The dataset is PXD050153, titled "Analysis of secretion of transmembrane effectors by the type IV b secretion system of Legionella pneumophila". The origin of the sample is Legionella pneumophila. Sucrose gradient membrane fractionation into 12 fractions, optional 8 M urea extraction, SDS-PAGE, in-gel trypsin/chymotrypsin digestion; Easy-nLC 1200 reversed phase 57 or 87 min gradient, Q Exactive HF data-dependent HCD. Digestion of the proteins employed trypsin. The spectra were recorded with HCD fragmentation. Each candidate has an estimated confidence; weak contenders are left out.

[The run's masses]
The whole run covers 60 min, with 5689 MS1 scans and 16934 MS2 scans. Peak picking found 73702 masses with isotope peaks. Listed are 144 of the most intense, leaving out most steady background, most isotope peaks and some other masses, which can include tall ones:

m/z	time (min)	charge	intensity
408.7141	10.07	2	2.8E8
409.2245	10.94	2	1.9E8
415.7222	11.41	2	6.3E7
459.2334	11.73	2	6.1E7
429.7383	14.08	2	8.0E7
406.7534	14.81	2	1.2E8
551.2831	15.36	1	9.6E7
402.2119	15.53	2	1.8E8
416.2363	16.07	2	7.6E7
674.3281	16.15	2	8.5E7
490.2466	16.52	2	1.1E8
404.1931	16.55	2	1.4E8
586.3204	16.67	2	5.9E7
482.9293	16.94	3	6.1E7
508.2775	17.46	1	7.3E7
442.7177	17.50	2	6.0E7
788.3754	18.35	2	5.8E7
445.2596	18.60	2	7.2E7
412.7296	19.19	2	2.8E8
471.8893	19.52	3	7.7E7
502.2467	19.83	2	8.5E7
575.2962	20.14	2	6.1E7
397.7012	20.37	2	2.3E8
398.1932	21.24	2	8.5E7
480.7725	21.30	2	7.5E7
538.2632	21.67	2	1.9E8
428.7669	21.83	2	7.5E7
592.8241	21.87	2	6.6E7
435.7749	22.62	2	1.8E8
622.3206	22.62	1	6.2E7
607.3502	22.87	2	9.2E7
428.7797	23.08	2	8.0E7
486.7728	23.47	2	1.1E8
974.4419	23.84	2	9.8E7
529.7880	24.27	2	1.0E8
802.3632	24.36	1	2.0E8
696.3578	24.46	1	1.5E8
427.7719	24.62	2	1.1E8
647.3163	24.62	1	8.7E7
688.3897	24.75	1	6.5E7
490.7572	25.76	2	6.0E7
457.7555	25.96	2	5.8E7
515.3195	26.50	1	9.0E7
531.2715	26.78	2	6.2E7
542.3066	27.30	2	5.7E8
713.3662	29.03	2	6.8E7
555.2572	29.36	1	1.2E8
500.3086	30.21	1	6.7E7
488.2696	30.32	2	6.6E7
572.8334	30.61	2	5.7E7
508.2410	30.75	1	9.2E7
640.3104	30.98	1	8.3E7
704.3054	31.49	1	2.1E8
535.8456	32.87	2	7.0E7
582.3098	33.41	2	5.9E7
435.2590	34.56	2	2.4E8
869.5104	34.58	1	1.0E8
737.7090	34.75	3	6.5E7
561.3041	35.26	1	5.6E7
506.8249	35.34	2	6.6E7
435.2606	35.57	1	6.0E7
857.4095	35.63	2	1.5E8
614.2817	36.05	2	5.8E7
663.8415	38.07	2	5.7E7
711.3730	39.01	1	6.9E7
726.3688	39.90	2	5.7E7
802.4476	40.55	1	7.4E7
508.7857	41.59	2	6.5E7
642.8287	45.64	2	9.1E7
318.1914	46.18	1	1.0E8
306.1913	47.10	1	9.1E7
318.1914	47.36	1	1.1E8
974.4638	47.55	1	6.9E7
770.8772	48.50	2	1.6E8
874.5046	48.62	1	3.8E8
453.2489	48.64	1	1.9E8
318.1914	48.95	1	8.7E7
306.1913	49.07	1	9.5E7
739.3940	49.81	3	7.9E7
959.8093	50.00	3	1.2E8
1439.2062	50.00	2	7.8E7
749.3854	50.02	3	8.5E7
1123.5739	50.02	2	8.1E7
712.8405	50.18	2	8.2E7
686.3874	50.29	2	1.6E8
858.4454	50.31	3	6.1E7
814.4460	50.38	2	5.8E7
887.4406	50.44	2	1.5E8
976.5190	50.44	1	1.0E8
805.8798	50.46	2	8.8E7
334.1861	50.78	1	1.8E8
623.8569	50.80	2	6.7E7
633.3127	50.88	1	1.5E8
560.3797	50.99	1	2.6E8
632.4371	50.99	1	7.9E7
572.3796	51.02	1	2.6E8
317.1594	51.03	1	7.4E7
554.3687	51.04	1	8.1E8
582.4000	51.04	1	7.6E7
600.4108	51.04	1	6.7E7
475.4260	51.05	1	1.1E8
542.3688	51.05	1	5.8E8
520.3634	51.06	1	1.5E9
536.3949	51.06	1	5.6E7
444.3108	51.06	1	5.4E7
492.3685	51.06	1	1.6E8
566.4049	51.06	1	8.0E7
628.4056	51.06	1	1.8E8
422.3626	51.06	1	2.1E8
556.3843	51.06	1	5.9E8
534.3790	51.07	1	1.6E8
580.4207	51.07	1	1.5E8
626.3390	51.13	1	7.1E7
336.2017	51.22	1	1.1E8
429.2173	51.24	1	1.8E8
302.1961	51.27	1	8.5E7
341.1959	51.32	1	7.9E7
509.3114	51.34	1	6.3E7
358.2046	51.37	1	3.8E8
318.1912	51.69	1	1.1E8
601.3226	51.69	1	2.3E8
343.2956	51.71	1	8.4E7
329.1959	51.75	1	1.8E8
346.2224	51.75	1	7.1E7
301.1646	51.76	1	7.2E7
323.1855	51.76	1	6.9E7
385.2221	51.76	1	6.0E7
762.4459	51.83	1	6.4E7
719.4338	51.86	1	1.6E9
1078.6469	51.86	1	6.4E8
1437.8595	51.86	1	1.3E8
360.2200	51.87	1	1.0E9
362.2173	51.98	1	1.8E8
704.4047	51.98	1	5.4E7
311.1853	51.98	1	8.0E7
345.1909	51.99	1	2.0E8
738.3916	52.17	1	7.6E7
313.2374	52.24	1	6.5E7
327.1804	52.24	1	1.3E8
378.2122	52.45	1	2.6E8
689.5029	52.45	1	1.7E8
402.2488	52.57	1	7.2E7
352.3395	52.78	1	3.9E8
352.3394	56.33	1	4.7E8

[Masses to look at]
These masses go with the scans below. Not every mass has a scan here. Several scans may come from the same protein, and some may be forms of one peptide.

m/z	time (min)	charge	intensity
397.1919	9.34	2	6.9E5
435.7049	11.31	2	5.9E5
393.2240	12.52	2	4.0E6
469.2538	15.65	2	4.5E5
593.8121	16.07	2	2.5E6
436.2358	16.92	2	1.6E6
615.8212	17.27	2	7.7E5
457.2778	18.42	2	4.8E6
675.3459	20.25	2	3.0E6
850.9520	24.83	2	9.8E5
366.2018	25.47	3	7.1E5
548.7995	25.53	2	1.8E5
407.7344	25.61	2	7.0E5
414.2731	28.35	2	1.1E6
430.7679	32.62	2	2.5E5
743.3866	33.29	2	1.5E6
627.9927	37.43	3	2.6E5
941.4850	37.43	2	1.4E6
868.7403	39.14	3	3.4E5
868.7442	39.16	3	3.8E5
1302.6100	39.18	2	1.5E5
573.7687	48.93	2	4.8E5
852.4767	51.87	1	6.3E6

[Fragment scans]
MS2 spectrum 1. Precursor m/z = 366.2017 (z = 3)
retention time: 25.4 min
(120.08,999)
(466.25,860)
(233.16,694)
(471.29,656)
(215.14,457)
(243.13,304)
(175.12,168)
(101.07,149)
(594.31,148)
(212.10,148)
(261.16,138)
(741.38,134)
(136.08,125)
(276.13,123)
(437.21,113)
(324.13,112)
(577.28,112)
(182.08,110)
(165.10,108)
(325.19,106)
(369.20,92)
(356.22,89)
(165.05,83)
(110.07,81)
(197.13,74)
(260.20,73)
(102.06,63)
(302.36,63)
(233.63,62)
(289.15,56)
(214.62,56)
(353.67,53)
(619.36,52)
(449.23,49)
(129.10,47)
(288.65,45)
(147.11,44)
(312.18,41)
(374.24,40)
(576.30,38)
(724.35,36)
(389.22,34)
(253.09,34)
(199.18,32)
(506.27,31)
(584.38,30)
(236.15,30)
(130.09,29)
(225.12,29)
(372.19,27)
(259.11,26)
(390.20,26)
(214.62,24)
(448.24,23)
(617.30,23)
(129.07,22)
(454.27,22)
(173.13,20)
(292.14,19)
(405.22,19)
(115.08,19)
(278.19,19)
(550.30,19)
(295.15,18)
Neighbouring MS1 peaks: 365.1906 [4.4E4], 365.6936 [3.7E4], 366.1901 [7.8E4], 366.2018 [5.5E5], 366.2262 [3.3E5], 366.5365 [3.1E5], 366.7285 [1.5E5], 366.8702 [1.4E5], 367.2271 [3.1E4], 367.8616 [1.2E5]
Top candidate: LELFQPGHR
Conf.: 99%
From: Cytochrome c oxidase subunit 1 (lpg2896, Q5ZRI5)
Peaks accounted for:
imm Q: 101.07
imm E: 102.06
imm H: 110.07
imm F: 120.08
y1: 175.12
a2: 215.14
b2-H2O: 225.12
int LF-CO: 233.16
y4^2: 233.63
b2: 243.13
int LF: 261.16
int FQ: 276.13
y5-NH3^2: 289.15
int PGH: 292.14
y2-NH3: 295.15
y2: 312.18
b3: 356.22
y3: 369.20
int ELF-H2O: 372.19
int LFQ: 389.22
int ELF: 390.20
y4-H2O: 448.24
y4-NH3: 449.23
y4: 466.25
y5-NH3: 577.28
y5: 594.31
y6-NH3: 724.35
y6: 741.38

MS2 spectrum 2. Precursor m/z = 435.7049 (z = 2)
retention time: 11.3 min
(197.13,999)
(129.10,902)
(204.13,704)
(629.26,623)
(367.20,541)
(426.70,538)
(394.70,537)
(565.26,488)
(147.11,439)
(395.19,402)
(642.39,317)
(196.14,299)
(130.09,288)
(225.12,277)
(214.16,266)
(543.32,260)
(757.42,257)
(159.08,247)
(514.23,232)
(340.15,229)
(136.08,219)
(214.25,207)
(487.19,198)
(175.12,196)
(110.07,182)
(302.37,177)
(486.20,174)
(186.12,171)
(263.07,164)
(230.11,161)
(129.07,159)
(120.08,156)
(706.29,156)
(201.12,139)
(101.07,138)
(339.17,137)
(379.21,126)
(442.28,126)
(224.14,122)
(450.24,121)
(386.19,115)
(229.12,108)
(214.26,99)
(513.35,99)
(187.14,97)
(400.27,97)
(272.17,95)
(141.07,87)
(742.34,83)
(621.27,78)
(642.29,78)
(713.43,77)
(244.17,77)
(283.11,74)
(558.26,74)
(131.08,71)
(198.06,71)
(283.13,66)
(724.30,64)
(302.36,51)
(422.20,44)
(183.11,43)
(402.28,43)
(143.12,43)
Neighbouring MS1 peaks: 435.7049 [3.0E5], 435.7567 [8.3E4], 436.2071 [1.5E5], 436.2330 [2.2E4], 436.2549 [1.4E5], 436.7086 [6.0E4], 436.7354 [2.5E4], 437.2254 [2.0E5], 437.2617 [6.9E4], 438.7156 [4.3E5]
Top candidate: QLDM(ox)YGK
Conf.: 99%
From: Putative auto-transporter adhesin head GIN domain-containing protein (JBJ86_04065, A0AAN5PFL7)
Peaks accounted for:
a1: 101.07
y1-H2O: 129.10
y1-NH3: 130.09
imm Y: 136.08
y1: 147.11
y2-H2O: 186.12
y2: 204.13
a2: 214.16
b2-H2O: 224.14
b2-NH3: 225.12
b3-H2O: 339.17
b3-NH3: 340.15
y3: 367.20
p-H2O^2: 426.70
y4-CH4SO: 450.24
b4-H2O: 486.20
b4-NH3: 487.19
y4: 514.23
y5-CH4SO: 565.26
y5: 629.26
b6-H2O: 706.29
b6: 724.30
y6: 742.34
Looks chimeric with: IDELKPR (2+, m/z 435.76): y1 175.12, b2 229.12, y2 272.17, y3 400.27, y4 513.35, y5 642.39, y6 757.42

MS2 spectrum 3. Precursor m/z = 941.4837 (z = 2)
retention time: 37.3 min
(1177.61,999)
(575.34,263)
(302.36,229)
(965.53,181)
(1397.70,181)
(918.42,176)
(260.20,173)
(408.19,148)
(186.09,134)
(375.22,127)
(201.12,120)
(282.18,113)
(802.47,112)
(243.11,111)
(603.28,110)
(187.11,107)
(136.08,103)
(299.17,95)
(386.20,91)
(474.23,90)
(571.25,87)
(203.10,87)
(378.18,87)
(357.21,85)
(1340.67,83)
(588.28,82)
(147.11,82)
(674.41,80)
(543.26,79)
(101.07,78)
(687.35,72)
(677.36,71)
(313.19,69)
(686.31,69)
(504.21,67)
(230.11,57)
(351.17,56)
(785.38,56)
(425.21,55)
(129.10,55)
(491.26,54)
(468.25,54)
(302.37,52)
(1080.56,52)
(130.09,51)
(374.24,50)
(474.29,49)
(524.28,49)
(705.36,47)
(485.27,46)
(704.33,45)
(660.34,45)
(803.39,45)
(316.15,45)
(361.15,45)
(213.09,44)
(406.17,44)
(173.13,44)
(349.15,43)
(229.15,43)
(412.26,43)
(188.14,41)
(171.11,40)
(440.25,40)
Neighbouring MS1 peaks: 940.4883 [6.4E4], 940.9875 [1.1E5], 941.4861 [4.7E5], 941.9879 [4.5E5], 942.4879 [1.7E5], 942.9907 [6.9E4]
Top candidate: VSLGQGYPDYGAVTVDIK
Conf.: 99%
From: Putative auto-transporter adhesin head GIN domain-containing protein (JBJ86_04065, A0AAN5PFL7)
Peaks accounted for:
imm Q: 101.07
y1-H2O: 129.10
y1-NH3: 130.09
imm Y: 136.08
y1: 147.11
int LG: 171.11
int SL-CO: 173.13
int GQ: 186.09
b2: 187.11
int SL: 201.12
int PD: 213.09
int GQG: 243.11
y2: 260.20
b3-H2O: 282.18
int LGQ: 299.17
int TVD: 316.15
int QGY: 349.15
b4: 357.21
y3: 375.22
int SLGQ: 386.20
int GQGY: 406.17
b5-NH3: 468.25
y4: 474.29
b5: 485.27
int PDYGA: 504.21
b6-H2O: 524.28
y5: 575.34
int PDYGAV: 603.28
y6: 674.41
a7: 677.36
b7-H2O: 687.35
b7: 705.36
b8-NH3: 785.38
y8: 802.47
y9: 965.53
y10: 1080.56
y11: 1177.61
y12: 1340.67
y13: 1397.70

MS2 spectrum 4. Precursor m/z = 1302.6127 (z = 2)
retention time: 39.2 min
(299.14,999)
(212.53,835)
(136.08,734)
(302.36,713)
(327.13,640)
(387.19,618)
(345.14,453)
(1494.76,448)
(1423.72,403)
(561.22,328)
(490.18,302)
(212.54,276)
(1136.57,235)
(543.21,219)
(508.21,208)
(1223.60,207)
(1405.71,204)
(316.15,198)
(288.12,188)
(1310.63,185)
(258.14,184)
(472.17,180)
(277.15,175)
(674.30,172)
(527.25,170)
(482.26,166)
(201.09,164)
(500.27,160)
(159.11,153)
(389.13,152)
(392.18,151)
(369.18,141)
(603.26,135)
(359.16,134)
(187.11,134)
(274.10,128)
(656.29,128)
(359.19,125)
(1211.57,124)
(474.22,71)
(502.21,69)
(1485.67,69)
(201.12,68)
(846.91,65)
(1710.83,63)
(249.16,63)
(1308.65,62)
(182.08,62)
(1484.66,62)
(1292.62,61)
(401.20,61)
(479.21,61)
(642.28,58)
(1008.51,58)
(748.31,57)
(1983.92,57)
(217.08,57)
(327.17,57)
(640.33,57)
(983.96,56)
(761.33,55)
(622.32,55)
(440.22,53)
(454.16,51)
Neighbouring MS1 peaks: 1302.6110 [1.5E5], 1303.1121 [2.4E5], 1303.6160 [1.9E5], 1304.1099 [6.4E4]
Top candidate: SVAEISAVNHQSSLATDASDIYYY
Conf.: 99%
From: Putative auto-transporter adhesin head GIN domain-containing protein (JBJ86_04065, A0AAN5PFL7)
Peaks accounted for:
imm Y: 136.08
a2: 159.11
y1: 182.08
b2: 187.11
int AE: 201.09
int IS: 201.12
int TD: 217.08
int IY-CO: 249.16
b3: 258.14
int DAS: 274.10
int IY: 277.15
int ATD: 288.12
int SDI: 316.15
y2-H2O: 327.13
y2: 345.14
int ATDA: 359.16
a4: 359.19
b4-H2O: 369.18
b4: 387.19
int DASD: 389.13
int DIY: 392.18
int AEIS: 401.20
int IYY: 440.22
int SDIY: 479.21
b5-H2O: 482.26
b5: 500.27
y3: 508.21
b7-H2O: 640.33
b17-H2O^2: 846.91
b10: 1008.51
b11: 1136.57
b12: 1223.60
b13-H2O: 1292.62
b13: 1310.63
b14-H2O: 1405.71
b14: 1423.72
b15: 1494.76
b17: 1710.83
b20: 1983.92

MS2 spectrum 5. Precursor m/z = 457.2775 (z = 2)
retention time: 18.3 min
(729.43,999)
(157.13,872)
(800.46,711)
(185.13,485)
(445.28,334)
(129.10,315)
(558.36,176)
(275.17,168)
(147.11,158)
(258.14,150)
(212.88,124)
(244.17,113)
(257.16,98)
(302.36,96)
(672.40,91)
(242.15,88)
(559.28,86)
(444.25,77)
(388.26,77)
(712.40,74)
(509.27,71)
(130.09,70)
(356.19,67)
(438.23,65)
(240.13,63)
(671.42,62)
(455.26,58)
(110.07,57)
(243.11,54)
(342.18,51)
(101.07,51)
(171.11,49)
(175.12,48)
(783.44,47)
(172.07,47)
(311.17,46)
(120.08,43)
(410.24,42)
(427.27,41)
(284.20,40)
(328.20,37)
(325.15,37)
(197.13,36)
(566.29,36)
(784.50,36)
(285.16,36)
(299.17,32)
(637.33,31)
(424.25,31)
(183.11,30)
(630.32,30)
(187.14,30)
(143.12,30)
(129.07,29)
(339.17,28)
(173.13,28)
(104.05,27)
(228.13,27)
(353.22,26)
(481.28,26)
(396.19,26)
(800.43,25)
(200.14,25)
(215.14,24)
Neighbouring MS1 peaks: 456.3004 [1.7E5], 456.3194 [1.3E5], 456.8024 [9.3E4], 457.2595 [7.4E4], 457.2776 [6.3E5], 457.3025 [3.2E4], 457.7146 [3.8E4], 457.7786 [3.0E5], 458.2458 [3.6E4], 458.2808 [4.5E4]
Top candidate: LAGNIGLQK
Conf.: 99%
From: Putative auto-transporter adhesin head GIN domain-containing protein (JBJ86_04065, A0AAN5PFL7)
Peaks accounted for:
imm Q: 101.07
int AG: 129.07
y1-H2O: 129.10
y1-NH3: 130.09
y1: 147.11
a2: 157.13
int GN: 172.07
b2: 185.13
int NI-CO: 200.14
int NI: 228.13
b3: 242.15
int AGN: 243.11
y2-H2O: 257.16
y2-NH3: 258.14
y2: 275.17
int GNI: 285.16
int GLQ: 299.17
a4: 328.20
b4-NH3: 339.17
int GNIG: 342.18
b4: 356.19
y3: 388.26
y4-H2O: 427.27
y4: 445.28
b6-NH3: 509.27
y5: 558.36
y6: 672.40
y7-NH3: 712.40
y7: 729.43
y8-NH3: 783.44
y8: 800.46
Looks chimeric with: LGLAPEGTR (2+, m/z 457.26): b2 171.11, y1 175.12, b3 284.20, y5 559.28, y6 630.32, y8 800.43

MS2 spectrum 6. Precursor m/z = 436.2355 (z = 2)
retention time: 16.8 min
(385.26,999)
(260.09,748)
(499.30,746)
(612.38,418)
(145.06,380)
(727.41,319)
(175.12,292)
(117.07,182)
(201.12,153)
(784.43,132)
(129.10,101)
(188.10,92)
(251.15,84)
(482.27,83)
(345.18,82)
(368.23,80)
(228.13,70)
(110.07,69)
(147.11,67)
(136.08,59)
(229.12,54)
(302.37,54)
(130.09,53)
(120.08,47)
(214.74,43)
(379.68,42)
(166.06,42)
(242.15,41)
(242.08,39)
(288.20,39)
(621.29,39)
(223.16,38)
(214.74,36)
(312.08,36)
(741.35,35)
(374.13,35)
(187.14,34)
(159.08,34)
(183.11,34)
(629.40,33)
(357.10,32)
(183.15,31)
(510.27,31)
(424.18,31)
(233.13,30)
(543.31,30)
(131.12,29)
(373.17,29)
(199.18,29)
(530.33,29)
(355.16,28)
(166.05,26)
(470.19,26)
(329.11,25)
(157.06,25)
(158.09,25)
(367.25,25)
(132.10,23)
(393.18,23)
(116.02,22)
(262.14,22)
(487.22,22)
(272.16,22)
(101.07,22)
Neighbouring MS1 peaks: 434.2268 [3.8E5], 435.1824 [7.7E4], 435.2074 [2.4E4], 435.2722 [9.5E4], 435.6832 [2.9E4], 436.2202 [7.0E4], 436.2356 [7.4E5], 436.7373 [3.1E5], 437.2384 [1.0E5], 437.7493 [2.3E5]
Top candidate: SGDLNPIR
Conf.: 99%
From: Beta lactamase induction signal transducer AmpG (ampG, Q5ZXD9)
Peaks accounted for:
a2: 117.07
b2: 145.06
y1-NH3: 158.09
y1: 175.12
int DL-CO: 201.12
int LN: 228.13
int DL: 229.12
b3-H2O: 242.08
b3: 260.09
y2: 288.20
a4: 345.18
b4-H2O: 355.16
y3-H2O: 367.25
y3-NH3: 368.23
b4: 373.17
y3: 385.26
b5-NH3: 470.19
y4-NH3: 482.27
b5: 487.22
y4: 499.30
y5: 612.38
y6: 727.41
y7: 784.43

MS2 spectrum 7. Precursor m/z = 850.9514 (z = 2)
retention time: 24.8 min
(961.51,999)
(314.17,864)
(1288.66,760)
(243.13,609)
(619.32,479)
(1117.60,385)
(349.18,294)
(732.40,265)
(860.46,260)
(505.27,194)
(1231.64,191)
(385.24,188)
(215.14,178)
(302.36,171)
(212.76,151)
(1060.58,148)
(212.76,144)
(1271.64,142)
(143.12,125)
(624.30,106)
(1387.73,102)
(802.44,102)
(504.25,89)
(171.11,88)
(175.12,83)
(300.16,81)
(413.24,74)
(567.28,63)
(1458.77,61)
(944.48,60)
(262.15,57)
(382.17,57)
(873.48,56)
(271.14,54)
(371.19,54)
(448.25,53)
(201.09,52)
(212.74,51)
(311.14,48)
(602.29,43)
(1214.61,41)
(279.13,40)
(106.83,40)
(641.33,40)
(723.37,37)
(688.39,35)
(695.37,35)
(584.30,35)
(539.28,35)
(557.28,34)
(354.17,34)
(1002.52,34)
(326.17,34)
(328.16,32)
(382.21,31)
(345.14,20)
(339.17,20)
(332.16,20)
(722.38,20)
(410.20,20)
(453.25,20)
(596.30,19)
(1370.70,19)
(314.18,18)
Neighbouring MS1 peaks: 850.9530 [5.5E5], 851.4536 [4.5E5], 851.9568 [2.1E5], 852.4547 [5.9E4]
Top candidate: LEAVGNGVTQINGVSSR
Conf.: 99%
From: Putative auto-transporter adhesin head GIN domain-containing protein (JBJ86_04065, A0AAN5PFL7)
Peaks accounted for:
int AV-CO: 143.12
int AV: 171.11
y1: 175.12
int EA: 201.09
a2: 215.14
b2: 243.13
y2: 262.15
int VGN: 271.14
int EAV: 300.16
b3: 314.17
int VGNG: 328.16
y3-NH3: 332.16
y3: 349.18
a4: 385.24
b4: 413.24
y4: 448.25
y5: 505.27
b6-NH3: 567.28
b6: 584.30
y6-NH3: 602.29
y6: 619.32
b7-NH3: 624.30
b7: 641.33
b8-H2O: 722.38
b8-NH3: 723.37
y7: 732.40
y8: 860.46
y9-NH3: 944.48
y9: 961.51
y10: 1060.58
y11: 1117.60
y12-NH3: 1214.61
y12: 1231.64
y13-NH3: 1271.64
y13: 1288.66
y14-NH3: 1370.70
y14: 1387.73
y15: 1458.77

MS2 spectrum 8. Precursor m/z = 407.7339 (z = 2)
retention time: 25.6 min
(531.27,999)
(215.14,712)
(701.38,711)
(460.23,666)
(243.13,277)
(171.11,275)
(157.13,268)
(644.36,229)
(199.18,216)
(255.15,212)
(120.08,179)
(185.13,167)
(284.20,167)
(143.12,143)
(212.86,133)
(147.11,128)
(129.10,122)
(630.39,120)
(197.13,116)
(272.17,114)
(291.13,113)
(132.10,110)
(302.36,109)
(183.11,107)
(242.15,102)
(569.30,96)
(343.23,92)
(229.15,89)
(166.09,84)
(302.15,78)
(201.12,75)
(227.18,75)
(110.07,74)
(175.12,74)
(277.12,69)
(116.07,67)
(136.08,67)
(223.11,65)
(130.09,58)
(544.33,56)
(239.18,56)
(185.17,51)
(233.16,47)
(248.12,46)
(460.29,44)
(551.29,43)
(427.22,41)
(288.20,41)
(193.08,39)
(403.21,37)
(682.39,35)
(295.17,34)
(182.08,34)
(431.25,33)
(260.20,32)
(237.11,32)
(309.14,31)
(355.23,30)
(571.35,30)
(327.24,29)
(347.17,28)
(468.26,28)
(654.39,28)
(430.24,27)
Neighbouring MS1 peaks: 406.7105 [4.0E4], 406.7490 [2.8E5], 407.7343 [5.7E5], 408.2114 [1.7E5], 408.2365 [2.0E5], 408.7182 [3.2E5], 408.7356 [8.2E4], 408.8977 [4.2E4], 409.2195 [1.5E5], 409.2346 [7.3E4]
Top candidate: LGLAGMPR
Conf.: 99%
From: Cytochrome c oxidase subunit 1 (lpg2896, Q5ZRI5)
Peaks accounted for:
a2: 143.12
int LA-CO: 157.13
b2: 171.11
y1: 175.12
int LA: 185.13
int GLA: 242.15
y2-NH3: 255.15
y2: 272.17
b3: 284.20
a4: 327.24
b4: 355.23
y3: 403.21
y4: 460.23
y5: 531.27
y6: 644.36
y7: 701.38

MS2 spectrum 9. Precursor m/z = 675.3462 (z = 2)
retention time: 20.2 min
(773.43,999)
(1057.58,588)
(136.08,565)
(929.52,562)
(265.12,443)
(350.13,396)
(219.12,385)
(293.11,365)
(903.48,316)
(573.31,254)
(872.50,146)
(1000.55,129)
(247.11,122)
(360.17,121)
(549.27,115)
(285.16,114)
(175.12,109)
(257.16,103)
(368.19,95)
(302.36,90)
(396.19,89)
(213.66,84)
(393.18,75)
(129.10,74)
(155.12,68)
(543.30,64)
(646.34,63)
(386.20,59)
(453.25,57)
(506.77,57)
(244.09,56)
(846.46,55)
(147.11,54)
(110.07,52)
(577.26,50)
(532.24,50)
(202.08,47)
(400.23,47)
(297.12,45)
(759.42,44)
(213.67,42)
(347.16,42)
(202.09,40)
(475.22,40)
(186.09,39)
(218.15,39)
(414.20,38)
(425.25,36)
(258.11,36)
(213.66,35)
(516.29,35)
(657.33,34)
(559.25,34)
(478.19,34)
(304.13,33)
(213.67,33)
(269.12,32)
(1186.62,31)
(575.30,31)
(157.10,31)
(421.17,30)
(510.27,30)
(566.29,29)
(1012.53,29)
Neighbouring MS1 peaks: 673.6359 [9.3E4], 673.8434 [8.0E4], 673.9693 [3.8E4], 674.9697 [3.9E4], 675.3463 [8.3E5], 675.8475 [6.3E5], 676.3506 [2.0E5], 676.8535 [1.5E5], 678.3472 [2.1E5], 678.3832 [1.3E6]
Top candidate: YEGAGVVTGNNLR
Conf.: 65%
Alternatives: YEGAGVVTGNNIR [35%]
These differ only by I and L, which have the same mass.
From: Putative auto-transporter adhesin head GIN domain-containing protein (JBJ86_04065, A0AAN5PFL7)
Fragments explained for the first candidate:
int GV-CO: 129.10
imm Y: 136.08
int GV: 157.10
y1: 175.12
int GAG: 186.09
int EGA: 258.11
a2: 265.12
int GAGV: 285.16
b2: 293.11
b3: 350.13
a4: 393.18
b4: 421.17
b5: 478.19
y4: 516.29
a6: 549.27
b6-H2O: 559.25
y5: 573.31
b6: 577.26
y6-NH3: 657.33
y7: 773.43
y8: 872.50
y9: 929.52
y10: 1000.55
y11: 1057.58
y12: 1186.62

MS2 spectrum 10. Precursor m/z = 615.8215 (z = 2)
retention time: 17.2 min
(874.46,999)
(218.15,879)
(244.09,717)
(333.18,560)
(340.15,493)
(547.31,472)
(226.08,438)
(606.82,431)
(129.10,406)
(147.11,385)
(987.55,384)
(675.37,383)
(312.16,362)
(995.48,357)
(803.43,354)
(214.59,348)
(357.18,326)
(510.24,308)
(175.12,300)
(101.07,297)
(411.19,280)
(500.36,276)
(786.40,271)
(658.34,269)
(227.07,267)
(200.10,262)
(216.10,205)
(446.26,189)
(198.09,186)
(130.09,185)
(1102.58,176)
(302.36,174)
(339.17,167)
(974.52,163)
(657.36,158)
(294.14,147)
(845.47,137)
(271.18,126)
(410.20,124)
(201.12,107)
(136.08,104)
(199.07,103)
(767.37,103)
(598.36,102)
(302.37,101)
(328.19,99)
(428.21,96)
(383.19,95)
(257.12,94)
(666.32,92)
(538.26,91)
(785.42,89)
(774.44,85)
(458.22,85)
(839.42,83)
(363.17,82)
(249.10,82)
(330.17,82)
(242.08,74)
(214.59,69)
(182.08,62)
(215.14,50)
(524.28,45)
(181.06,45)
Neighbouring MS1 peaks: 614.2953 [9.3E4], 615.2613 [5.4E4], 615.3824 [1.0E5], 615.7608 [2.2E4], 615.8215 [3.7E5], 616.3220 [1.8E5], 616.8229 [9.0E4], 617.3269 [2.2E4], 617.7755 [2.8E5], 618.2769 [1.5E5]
Top candidate: no peptide assigned

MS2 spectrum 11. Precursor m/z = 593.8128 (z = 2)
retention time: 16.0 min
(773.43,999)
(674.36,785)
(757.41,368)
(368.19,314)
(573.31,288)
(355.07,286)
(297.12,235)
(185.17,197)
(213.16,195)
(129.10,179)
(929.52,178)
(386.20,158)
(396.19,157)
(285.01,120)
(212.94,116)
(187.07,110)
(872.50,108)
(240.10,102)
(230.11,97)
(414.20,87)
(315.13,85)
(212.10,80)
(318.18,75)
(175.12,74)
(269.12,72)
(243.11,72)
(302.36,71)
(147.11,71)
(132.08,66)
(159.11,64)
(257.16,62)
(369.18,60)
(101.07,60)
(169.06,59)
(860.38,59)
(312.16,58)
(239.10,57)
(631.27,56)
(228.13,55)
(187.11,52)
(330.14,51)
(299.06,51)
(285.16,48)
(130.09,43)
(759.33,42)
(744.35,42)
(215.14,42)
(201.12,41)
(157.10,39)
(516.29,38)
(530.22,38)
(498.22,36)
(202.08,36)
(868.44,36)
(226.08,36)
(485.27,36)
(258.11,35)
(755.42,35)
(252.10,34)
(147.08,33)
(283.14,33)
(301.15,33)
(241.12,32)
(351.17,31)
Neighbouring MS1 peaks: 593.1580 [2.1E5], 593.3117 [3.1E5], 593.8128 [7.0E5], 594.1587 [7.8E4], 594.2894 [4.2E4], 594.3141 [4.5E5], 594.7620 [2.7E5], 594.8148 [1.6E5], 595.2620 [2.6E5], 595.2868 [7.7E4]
Top candidate: EGAGVVTGNNLR
Conf.: 50%
Alternatives: EGAGVVTGNNIR [50%]
These differ only by I and L, which have the same mass.
From: Putative auto-transporter adhesin head GIN domain-containing protein (JBJ86_04065, A0AAN5PFL7)
Fragments explained for the first candidate:
int GV-CO: 129.10
int GV: 157.10
b2-H2O: 169.06
y1: 175.12
b2: 187.07
int VT: 201.12
int NL: 228.13
a3: 230.11
b3-H2O: 240.10
b3: 258.11
int GAGV: 285.16
b4-H2O: 297.12
b4: 315.13
a5: 386.20
b5-H2O: 396.19
b5: 414.20
y4: 516.29
y5: 573.31
y6: 674.36
y7-H2O: 755.42
y7: 773.43
y8: 872.50
y9: 929.52

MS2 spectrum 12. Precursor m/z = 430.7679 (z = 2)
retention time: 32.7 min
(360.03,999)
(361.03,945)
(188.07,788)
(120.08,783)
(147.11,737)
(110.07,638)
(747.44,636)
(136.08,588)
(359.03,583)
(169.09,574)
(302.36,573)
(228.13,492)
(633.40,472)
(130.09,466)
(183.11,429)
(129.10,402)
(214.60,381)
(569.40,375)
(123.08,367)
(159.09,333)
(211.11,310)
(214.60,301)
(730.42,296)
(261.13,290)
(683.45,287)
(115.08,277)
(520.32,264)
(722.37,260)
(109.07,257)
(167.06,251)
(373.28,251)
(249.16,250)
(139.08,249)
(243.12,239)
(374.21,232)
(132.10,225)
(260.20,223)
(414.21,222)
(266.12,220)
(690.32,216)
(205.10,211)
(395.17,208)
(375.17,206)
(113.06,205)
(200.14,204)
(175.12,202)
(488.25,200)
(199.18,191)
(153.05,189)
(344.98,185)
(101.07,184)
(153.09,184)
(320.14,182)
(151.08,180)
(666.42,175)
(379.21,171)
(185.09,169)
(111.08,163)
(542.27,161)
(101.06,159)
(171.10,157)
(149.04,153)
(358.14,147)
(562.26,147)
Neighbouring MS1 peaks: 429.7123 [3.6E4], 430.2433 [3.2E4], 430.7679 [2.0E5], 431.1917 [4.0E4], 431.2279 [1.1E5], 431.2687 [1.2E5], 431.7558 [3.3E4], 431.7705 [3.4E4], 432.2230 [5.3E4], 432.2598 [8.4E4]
Top candidate: LNLM(ox)LIK
Conf.: 99%
From: Cyclic nucleotide-binding domain-containing protein (JBK99_02075, A0A4V1ZI48)
Peaks accounted for:
y1-H2O: 129.10
y1-NH3: 130.09
y1: 147.11
a2: 200.14
b2-NH3: 211.11
b2: 228.13
y2: 260.20
y3: 373.28
int LM(ox)L: 374.21
int NLM(ox): 375.17
b4: 488.25
y4: 520.32
y5-CH4SO: 569.40
y5: 633.40
y6-CH4SO: 683.45
y6-NH3: 730.42
y6: 747.44

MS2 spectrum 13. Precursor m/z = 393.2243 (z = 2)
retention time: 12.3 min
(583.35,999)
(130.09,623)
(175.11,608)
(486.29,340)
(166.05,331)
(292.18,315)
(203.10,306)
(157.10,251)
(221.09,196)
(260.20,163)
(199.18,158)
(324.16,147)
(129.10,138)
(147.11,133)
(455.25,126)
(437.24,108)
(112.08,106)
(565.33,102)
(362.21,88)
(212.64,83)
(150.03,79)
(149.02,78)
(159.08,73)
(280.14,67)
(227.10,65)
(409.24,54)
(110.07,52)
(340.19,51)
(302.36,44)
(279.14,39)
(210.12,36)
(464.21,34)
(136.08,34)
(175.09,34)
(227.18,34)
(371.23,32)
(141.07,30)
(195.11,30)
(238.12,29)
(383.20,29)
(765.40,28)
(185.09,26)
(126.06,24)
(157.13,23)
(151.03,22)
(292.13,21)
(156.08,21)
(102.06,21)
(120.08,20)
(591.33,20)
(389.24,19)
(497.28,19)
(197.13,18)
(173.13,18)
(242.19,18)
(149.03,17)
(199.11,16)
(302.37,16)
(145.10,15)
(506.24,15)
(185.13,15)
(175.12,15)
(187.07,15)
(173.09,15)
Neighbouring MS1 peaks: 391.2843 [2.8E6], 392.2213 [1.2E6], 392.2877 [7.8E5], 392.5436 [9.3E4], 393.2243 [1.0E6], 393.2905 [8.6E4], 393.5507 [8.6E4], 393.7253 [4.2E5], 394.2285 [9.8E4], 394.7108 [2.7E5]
Top candidate: TTPPEIK
Conf.: 99%
From: Cytochrome c oxidase subunit 1 (lpg2896, Q5ZRI5)
Peaks accounted for:
imm E: 102.06
y1-H2O: 129.10
y1-NH3: 130.09
y1: 147.11
a2: 175.11
b2-H2O: 185.09
int PP: 195.11
int TP: 199.11
b2: 203.10
int PE: 227.10
y2-H2O: 242.19
y2: 260.20
y5^2: 292.18
int PPE: 324.16
int PEI: 340.19
y3-H2O: 371.23
y3: 389.24
int PPEI: 437.24
y4: 486.29
y5-H2O: 565.33
y5: 583.35

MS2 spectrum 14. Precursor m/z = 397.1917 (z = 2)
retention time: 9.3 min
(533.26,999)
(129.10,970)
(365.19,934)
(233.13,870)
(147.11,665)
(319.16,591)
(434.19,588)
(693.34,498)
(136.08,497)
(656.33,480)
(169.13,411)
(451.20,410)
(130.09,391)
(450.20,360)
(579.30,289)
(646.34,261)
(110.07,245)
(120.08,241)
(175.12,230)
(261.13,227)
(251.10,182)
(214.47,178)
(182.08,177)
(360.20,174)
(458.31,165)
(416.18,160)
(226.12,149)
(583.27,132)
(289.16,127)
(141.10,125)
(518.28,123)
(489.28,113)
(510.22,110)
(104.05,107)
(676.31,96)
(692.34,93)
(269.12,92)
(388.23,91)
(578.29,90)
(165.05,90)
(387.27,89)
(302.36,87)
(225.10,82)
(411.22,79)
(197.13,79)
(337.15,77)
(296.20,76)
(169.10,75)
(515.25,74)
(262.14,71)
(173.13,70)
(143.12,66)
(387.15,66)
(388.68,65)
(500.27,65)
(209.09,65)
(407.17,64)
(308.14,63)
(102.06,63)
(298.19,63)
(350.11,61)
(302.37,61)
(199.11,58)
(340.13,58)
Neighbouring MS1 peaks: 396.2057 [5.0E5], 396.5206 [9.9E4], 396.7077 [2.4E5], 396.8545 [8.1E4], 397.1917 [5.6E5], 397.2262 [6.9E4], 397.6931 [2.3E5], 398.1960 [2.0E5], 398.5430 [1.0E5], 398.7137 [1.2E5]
Top candidate: M(ox)LVDGDK
Conf.: 99%
From: Large ribosomal subunit protein bL21 (rplU, Q5ZS68)
Peaks accounted for:
imm M: 104.05
y1-H2O: 129.10
y1-NH3: 130.09
y1: 147.11
b2-CH4SO: 197.13
a2: 233.13
b2: 261.13
y2: 262.14
b3-CH4SO: 296.20
y3: 319.16
b3: 360.20
p-CH4SO^2: 365.19
int VDGD: 387.15
p-NH3^2: 388.68
b4-CH4SO: 411.22
y4-H2O: 416.18
y4: 434.19
y5-H2O: 515.25
y5: 533.26
b6-CH4SO: 583.27
y6: 646.34

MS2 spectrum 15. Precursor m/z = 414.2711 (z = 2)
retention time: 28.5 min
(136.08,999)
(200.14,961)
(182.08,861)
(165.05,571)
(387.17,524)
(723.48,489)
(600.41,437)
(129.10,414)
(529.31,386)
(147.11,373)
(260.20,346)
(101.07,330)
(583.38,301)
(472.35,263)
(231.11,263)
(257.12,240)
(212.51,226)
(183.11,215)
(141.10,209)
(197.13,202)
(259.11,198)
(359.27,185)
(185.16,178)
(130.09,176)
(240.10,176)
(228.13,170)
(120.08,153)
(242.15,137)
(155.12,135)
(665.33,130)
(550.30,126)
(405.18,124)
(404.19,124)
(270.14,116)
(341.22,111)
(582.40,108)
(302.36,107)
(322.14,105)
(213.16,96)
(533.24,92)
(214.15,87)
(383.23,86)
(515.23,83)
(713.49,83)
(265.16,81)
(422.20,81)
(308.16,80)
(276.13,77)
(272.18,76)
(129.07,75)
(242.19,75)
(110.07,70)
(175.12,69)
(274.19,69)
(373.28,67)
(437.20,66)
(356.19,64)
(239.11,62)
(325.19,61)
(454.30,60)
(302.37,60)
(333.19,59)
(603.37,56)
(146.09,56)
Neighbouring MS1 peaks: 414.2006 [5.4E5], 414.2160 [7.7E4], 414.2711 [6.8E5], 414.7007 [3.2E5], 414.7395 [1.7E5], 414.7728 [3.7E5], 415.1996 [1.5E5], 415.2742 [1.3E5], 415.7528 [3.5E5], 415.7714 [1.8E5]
Top candidate: NLQIVLK
Conf.: 98%
From: Putative auto-transporter adhesin head GIN domain-containing protein (JBJ86_04065, A0AAN5PFL7)
Peaks accounted for:
imm Q: 101.07
y1-H2O: 129.10
y1-NH3: 130.09
y1: 147.11
a2: 200.14
b2: 228.13
y2-H2O: 242.19
y2: 260.20
int QIV: 341.22
b3: 356.19
y3: 359.27
int LQIV: 454.30
y4: 472.35
y5-NH3: 583.38
y5: 600.41
y6: 713.49

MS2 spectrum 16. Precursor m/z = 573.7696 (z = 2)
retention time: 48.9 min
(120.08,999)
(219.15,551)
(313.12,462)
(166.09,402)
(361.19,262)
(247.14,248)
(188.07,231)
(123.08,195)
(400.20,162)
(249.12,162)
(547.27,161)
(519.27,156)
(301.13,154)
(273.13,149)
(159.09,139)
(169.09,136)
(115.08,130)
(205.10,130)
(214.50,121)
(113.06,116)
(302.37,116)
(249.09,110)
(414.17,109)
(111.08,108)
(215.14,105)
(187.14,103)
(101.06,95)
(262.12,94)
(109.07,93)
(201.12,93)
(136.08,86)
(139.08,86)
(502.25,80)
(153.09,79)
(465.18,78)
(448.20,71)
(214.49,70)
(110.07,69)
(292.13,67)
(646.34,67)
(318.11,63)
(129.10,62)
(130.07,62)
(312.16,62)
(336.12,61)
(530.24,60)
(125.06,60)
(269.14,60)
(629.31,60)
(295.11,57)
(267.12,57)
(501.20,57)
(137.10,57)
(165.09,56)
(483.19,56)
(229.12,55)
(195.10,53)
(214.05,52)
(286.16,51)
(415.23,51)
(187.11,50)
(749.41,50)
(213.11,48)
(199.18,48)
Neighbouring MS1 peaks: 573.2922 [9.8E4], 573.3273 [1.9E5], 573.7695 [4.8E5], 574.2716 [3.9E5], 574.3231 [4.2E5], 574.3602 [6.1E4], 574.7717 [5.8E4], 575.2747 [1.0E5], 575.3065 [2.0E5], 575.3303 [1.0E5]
Top candidate: VFNWVSTM(ox)F
Conf.: 99%
From: Cytochrome c oxidase subunit 1 (lpg2896, Q5ZRI5)
Peaks accounted for:
imm F: 120.08
imm W: 159.09
y1: 166.09
int VS: 187.11
a2: 219.15
b2: 247.14
int TM(ox): 249.09
y2-CH4SO: 249.12
int FN: 262.12
int NW-CO: 273.13
int WV: 286.16
y2-H2O: 295.11
int NW: 301.13
y2: 313.12
int STM(ox)-H2O: 318.11
int STM(ox): 336.12
b3: 361.19
int NWV: 400.20
y3: 414.17
int FNW: 448.20
y4-H2O: 483.19
y4: 501.20
a4: 519.27
b4-NH3: 530.24
b4: 547.27
b5-NH3: 629.31
b5: 646.34

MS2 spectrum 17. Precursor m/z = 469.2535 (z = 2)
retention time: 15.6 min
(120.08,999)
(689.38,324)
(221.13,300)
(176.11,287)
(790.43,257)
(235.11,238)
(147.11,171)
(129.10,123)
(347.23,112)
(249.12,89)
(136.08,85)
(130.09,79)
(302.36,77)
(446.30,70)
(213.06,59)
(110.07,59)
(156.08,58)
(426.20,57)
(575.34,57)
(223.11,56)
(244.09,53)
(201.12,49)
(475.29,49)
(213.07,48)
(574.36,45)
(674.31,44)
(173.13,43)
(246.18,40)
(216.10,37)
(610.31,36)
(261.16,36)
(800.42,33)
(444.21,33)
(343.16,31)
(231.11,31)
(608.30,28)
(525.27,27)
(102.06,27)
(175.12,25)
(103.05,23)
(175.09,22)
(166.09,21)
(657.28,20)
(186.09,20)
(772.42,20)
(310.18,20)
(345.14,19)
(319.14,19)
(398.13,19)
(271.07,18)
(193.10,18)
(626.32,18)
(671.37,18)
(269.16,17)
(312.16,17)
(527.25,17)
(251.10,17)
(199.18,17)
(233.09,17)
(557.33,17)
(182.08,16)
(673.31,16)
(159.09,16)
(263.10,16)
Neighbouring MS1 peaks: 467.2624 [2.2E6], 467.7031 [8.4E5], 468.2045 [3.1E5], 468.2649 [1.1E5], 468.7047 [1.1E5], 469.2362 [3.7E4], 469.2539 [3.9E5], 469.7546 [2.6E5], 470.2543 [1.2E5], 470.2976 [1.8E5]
Top candidate: FTNEVTVK
Conf.: 99%
From: Cyclic nucleotide-binding domain-containing protein (JBK99_02075, A0A4V1ZI48)
Peaks accounted for:
imm E: 102.06
imm F: 120.08
y1-H2O: 129.10
y1-NH3: 130.09
y1: 147.11
int VT-CO: 173.13
int VT: 201.12
int TN: 216.10
a2: 221.13
b2-H2O: 231.11
int NE: 244.09
y2: 246.18
b2: 249.12
int NEV: 343.16
int TNE: 345.14
y3: 347.23
int TNEV: 444.21
y4: 446.30
y5-H2O: 557.33
y5: 575.34
y6-H2O: 671.37
y6: 689.38
y7-H2O: 772.42
y7: 790.43

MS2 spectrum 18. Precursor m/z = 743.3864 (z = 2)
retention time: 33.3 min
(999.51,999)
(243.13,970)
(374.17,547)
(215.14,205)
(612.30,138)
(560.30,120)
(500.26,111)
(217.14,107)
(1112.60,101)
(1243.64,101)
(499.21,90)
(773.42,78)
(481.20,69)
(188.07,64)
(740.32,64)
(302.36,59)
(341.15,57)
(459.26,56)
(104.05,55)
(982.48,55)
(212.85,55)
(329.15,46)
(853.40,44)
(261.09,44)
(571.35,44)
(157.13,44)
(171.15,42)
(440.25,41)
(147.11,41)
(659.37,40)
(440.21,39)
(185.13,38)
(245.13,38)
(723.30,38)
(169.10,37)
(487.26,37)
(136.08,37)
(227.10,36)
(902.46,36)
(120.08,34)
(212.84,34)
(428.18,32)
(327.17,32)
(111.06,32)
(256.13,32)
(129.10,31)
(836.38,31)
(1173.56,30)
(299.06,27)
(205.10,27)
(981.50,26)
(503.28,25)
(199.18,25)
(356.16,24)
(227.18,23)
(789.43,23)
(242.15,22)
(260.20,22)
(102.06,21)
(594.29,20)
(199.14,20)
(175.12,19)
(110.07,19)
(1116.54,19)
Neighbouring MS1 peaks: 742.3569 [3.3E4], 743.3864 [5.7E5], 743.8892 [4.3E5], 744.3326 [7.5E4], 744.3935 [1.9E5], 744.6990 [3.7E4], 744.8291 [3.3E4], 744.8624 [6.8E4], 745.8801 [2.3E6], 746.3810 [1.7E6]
Top candidate: IEMLPENVGNEIK
Conf.: 99%
From: Large ribosomal subunit protein bL21 (rplU, Q5ZS68)
Peaks accounted for:
imm E: 102.06
imm M: 104.05
y1-H2O: 129.10
y1: 147.11
a2: 215.14
int ML-CO: 217.14
int PE: 227.10
b2: 243.13
int ML: 245.13
y2: 260.20
int EM: 261.09
int PEN: 341.15
b3-H2O: 356.16
b3: 374.17
int PENV: 440.21
a4: 459.26
b4: 487.26
y9^2: 500.26
y4: 503.28
y5: 560.30
y6: 659.37
y7: 773.42
y8: 902.46
y9-H2O: 981.50
y9-NH3: 982.48
y9: 999.51
y10: 1112.60
y11: 1243.64

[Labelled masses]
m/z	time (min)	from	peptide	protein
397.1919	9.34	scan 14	M(ox)LVDGDK	rplU
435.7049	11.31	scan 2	QLDM(ox)YGK	Putative auto-transporter adhesin head GIN domain-containing protein (A0AAN5PFL7)
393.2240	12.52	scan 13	TTPPEIK	Cytochrome c oxidase subunit 1 (Q5ZRI5)
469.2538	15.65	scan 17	FTNEVTVK	Cyclic nucleotide-binding domain-containing protein (A0A4V1ZI48)
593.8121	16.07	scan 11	EGAGVVTGNNLR (I or L uncertain)	Putative auto-transporter adhesin head GIN domain-containing protein (A0AAN5PFL7)
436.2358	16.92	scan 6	SGDLNPIR	ampG
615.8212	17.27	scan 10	no label	-
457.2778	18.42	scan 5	LAGNIGLQK	Putative auto-transporter adhesin head GIN domain-containing protein (A0AAN5PFL7)
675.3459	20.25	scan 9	YEGAGVVTGNNLR (I or L uncertain)	Putative auto-transporter adhesin head GIN domain-containing protein (A0AAN5PFL7)
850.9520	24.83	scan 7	LEAVGNGVTQINGVSSR	Putative auto-transporter adhesin head GIN domain-containing protein (A0AAN5PFL7)
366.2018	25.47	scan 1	LELFQPGHR	Cytochrome c oxidase subunit 1 (Q5ZRI5)
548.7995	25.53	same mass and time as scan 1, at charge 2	LELFQPGHR	Cytochrome c oxidase subunit 1 (Q5ZRI5)
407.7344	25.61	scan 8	LGLAGMPR	Cytochrome c oxidase subunit 1 (Q5ZRI5)
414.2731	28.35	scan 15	NLQIVLK	Putative auto-transporter adhesin head GIN domain-containing protein (A0AAN5PFL7)
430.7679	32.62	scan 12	LNLM(ox)LIK	Cyclic nucleotide-binding domain-containing protein (A0A4V1ZI48)
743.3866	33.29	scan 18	IEMLPENVGNEIK	rplU
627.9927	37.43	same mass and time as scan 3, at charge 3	VSLGQGYPDYGAVTVDIK	Putative auto-transporter adhesin head GIN domain-containing protein (A0AAN5PFL7)
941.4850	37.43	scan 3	VSLGQGYPDYGAVTVDIK	Putative auto-transporter adhesin head GIN domain-containing protein (A0AAN5PFL7)
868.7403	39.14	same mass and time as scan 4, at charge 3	SVAEISAVNHQSSLATDASDIYYY	Putative auto-transporter adhesin head GIN domain-containing protein (A0AAN5PFL7)
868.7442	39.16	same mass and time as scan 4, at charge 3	SVAEISAVNHQSSLATDASDIYYY	Putative auto-transporter adhesin head GIN domain-containing protein (A0AAN5PFL7)
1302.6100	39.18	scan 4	SVAEISAVNHQSSLATDASDIYYY	Putative auto-transporter adhesin head GIN domain-containing protein (A0AAN5PFL7)
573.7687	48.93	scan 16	VFNWVSTM(ox)F	Cytochrome c oxidase subunit 1 (Q5ZRI5)
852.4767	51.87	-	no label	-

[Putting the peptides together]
- Scans 1, 8, 13 and 16: 4 peptides of Cytochrome c oxidase subunit 1 (lpg2896, Q5ZRI5). These scans cover residues 63-71, 341-349, 452-459 and 532-538 of its 538 residues.
- Scans 2, 3, 4, 5, 7, 9, 11 and 15: 8 peptides of Putative auto-transporter adhesin head GIN domain-containing protein (JBJ86_04065, A0AAN5PFL7). These scans cover residues 92-109, 118-130, 146-178, 193-199 and 259-282 of its 320 residues.
- Scans 12 and 17: 2 peptides of Cyclic nucleotide-binding domain-containing protein (JBK99_02075, A0A4V1ZI48). These scans cover residues 148-154 and 166-173 of its 412 residues.
- Scans 14 and 18: 2 peptides of Large ribosomal subunit protein bL21 (rplU, Q5ZS68). These scans cover residues 22-34 and 40-46 of its 103 residues.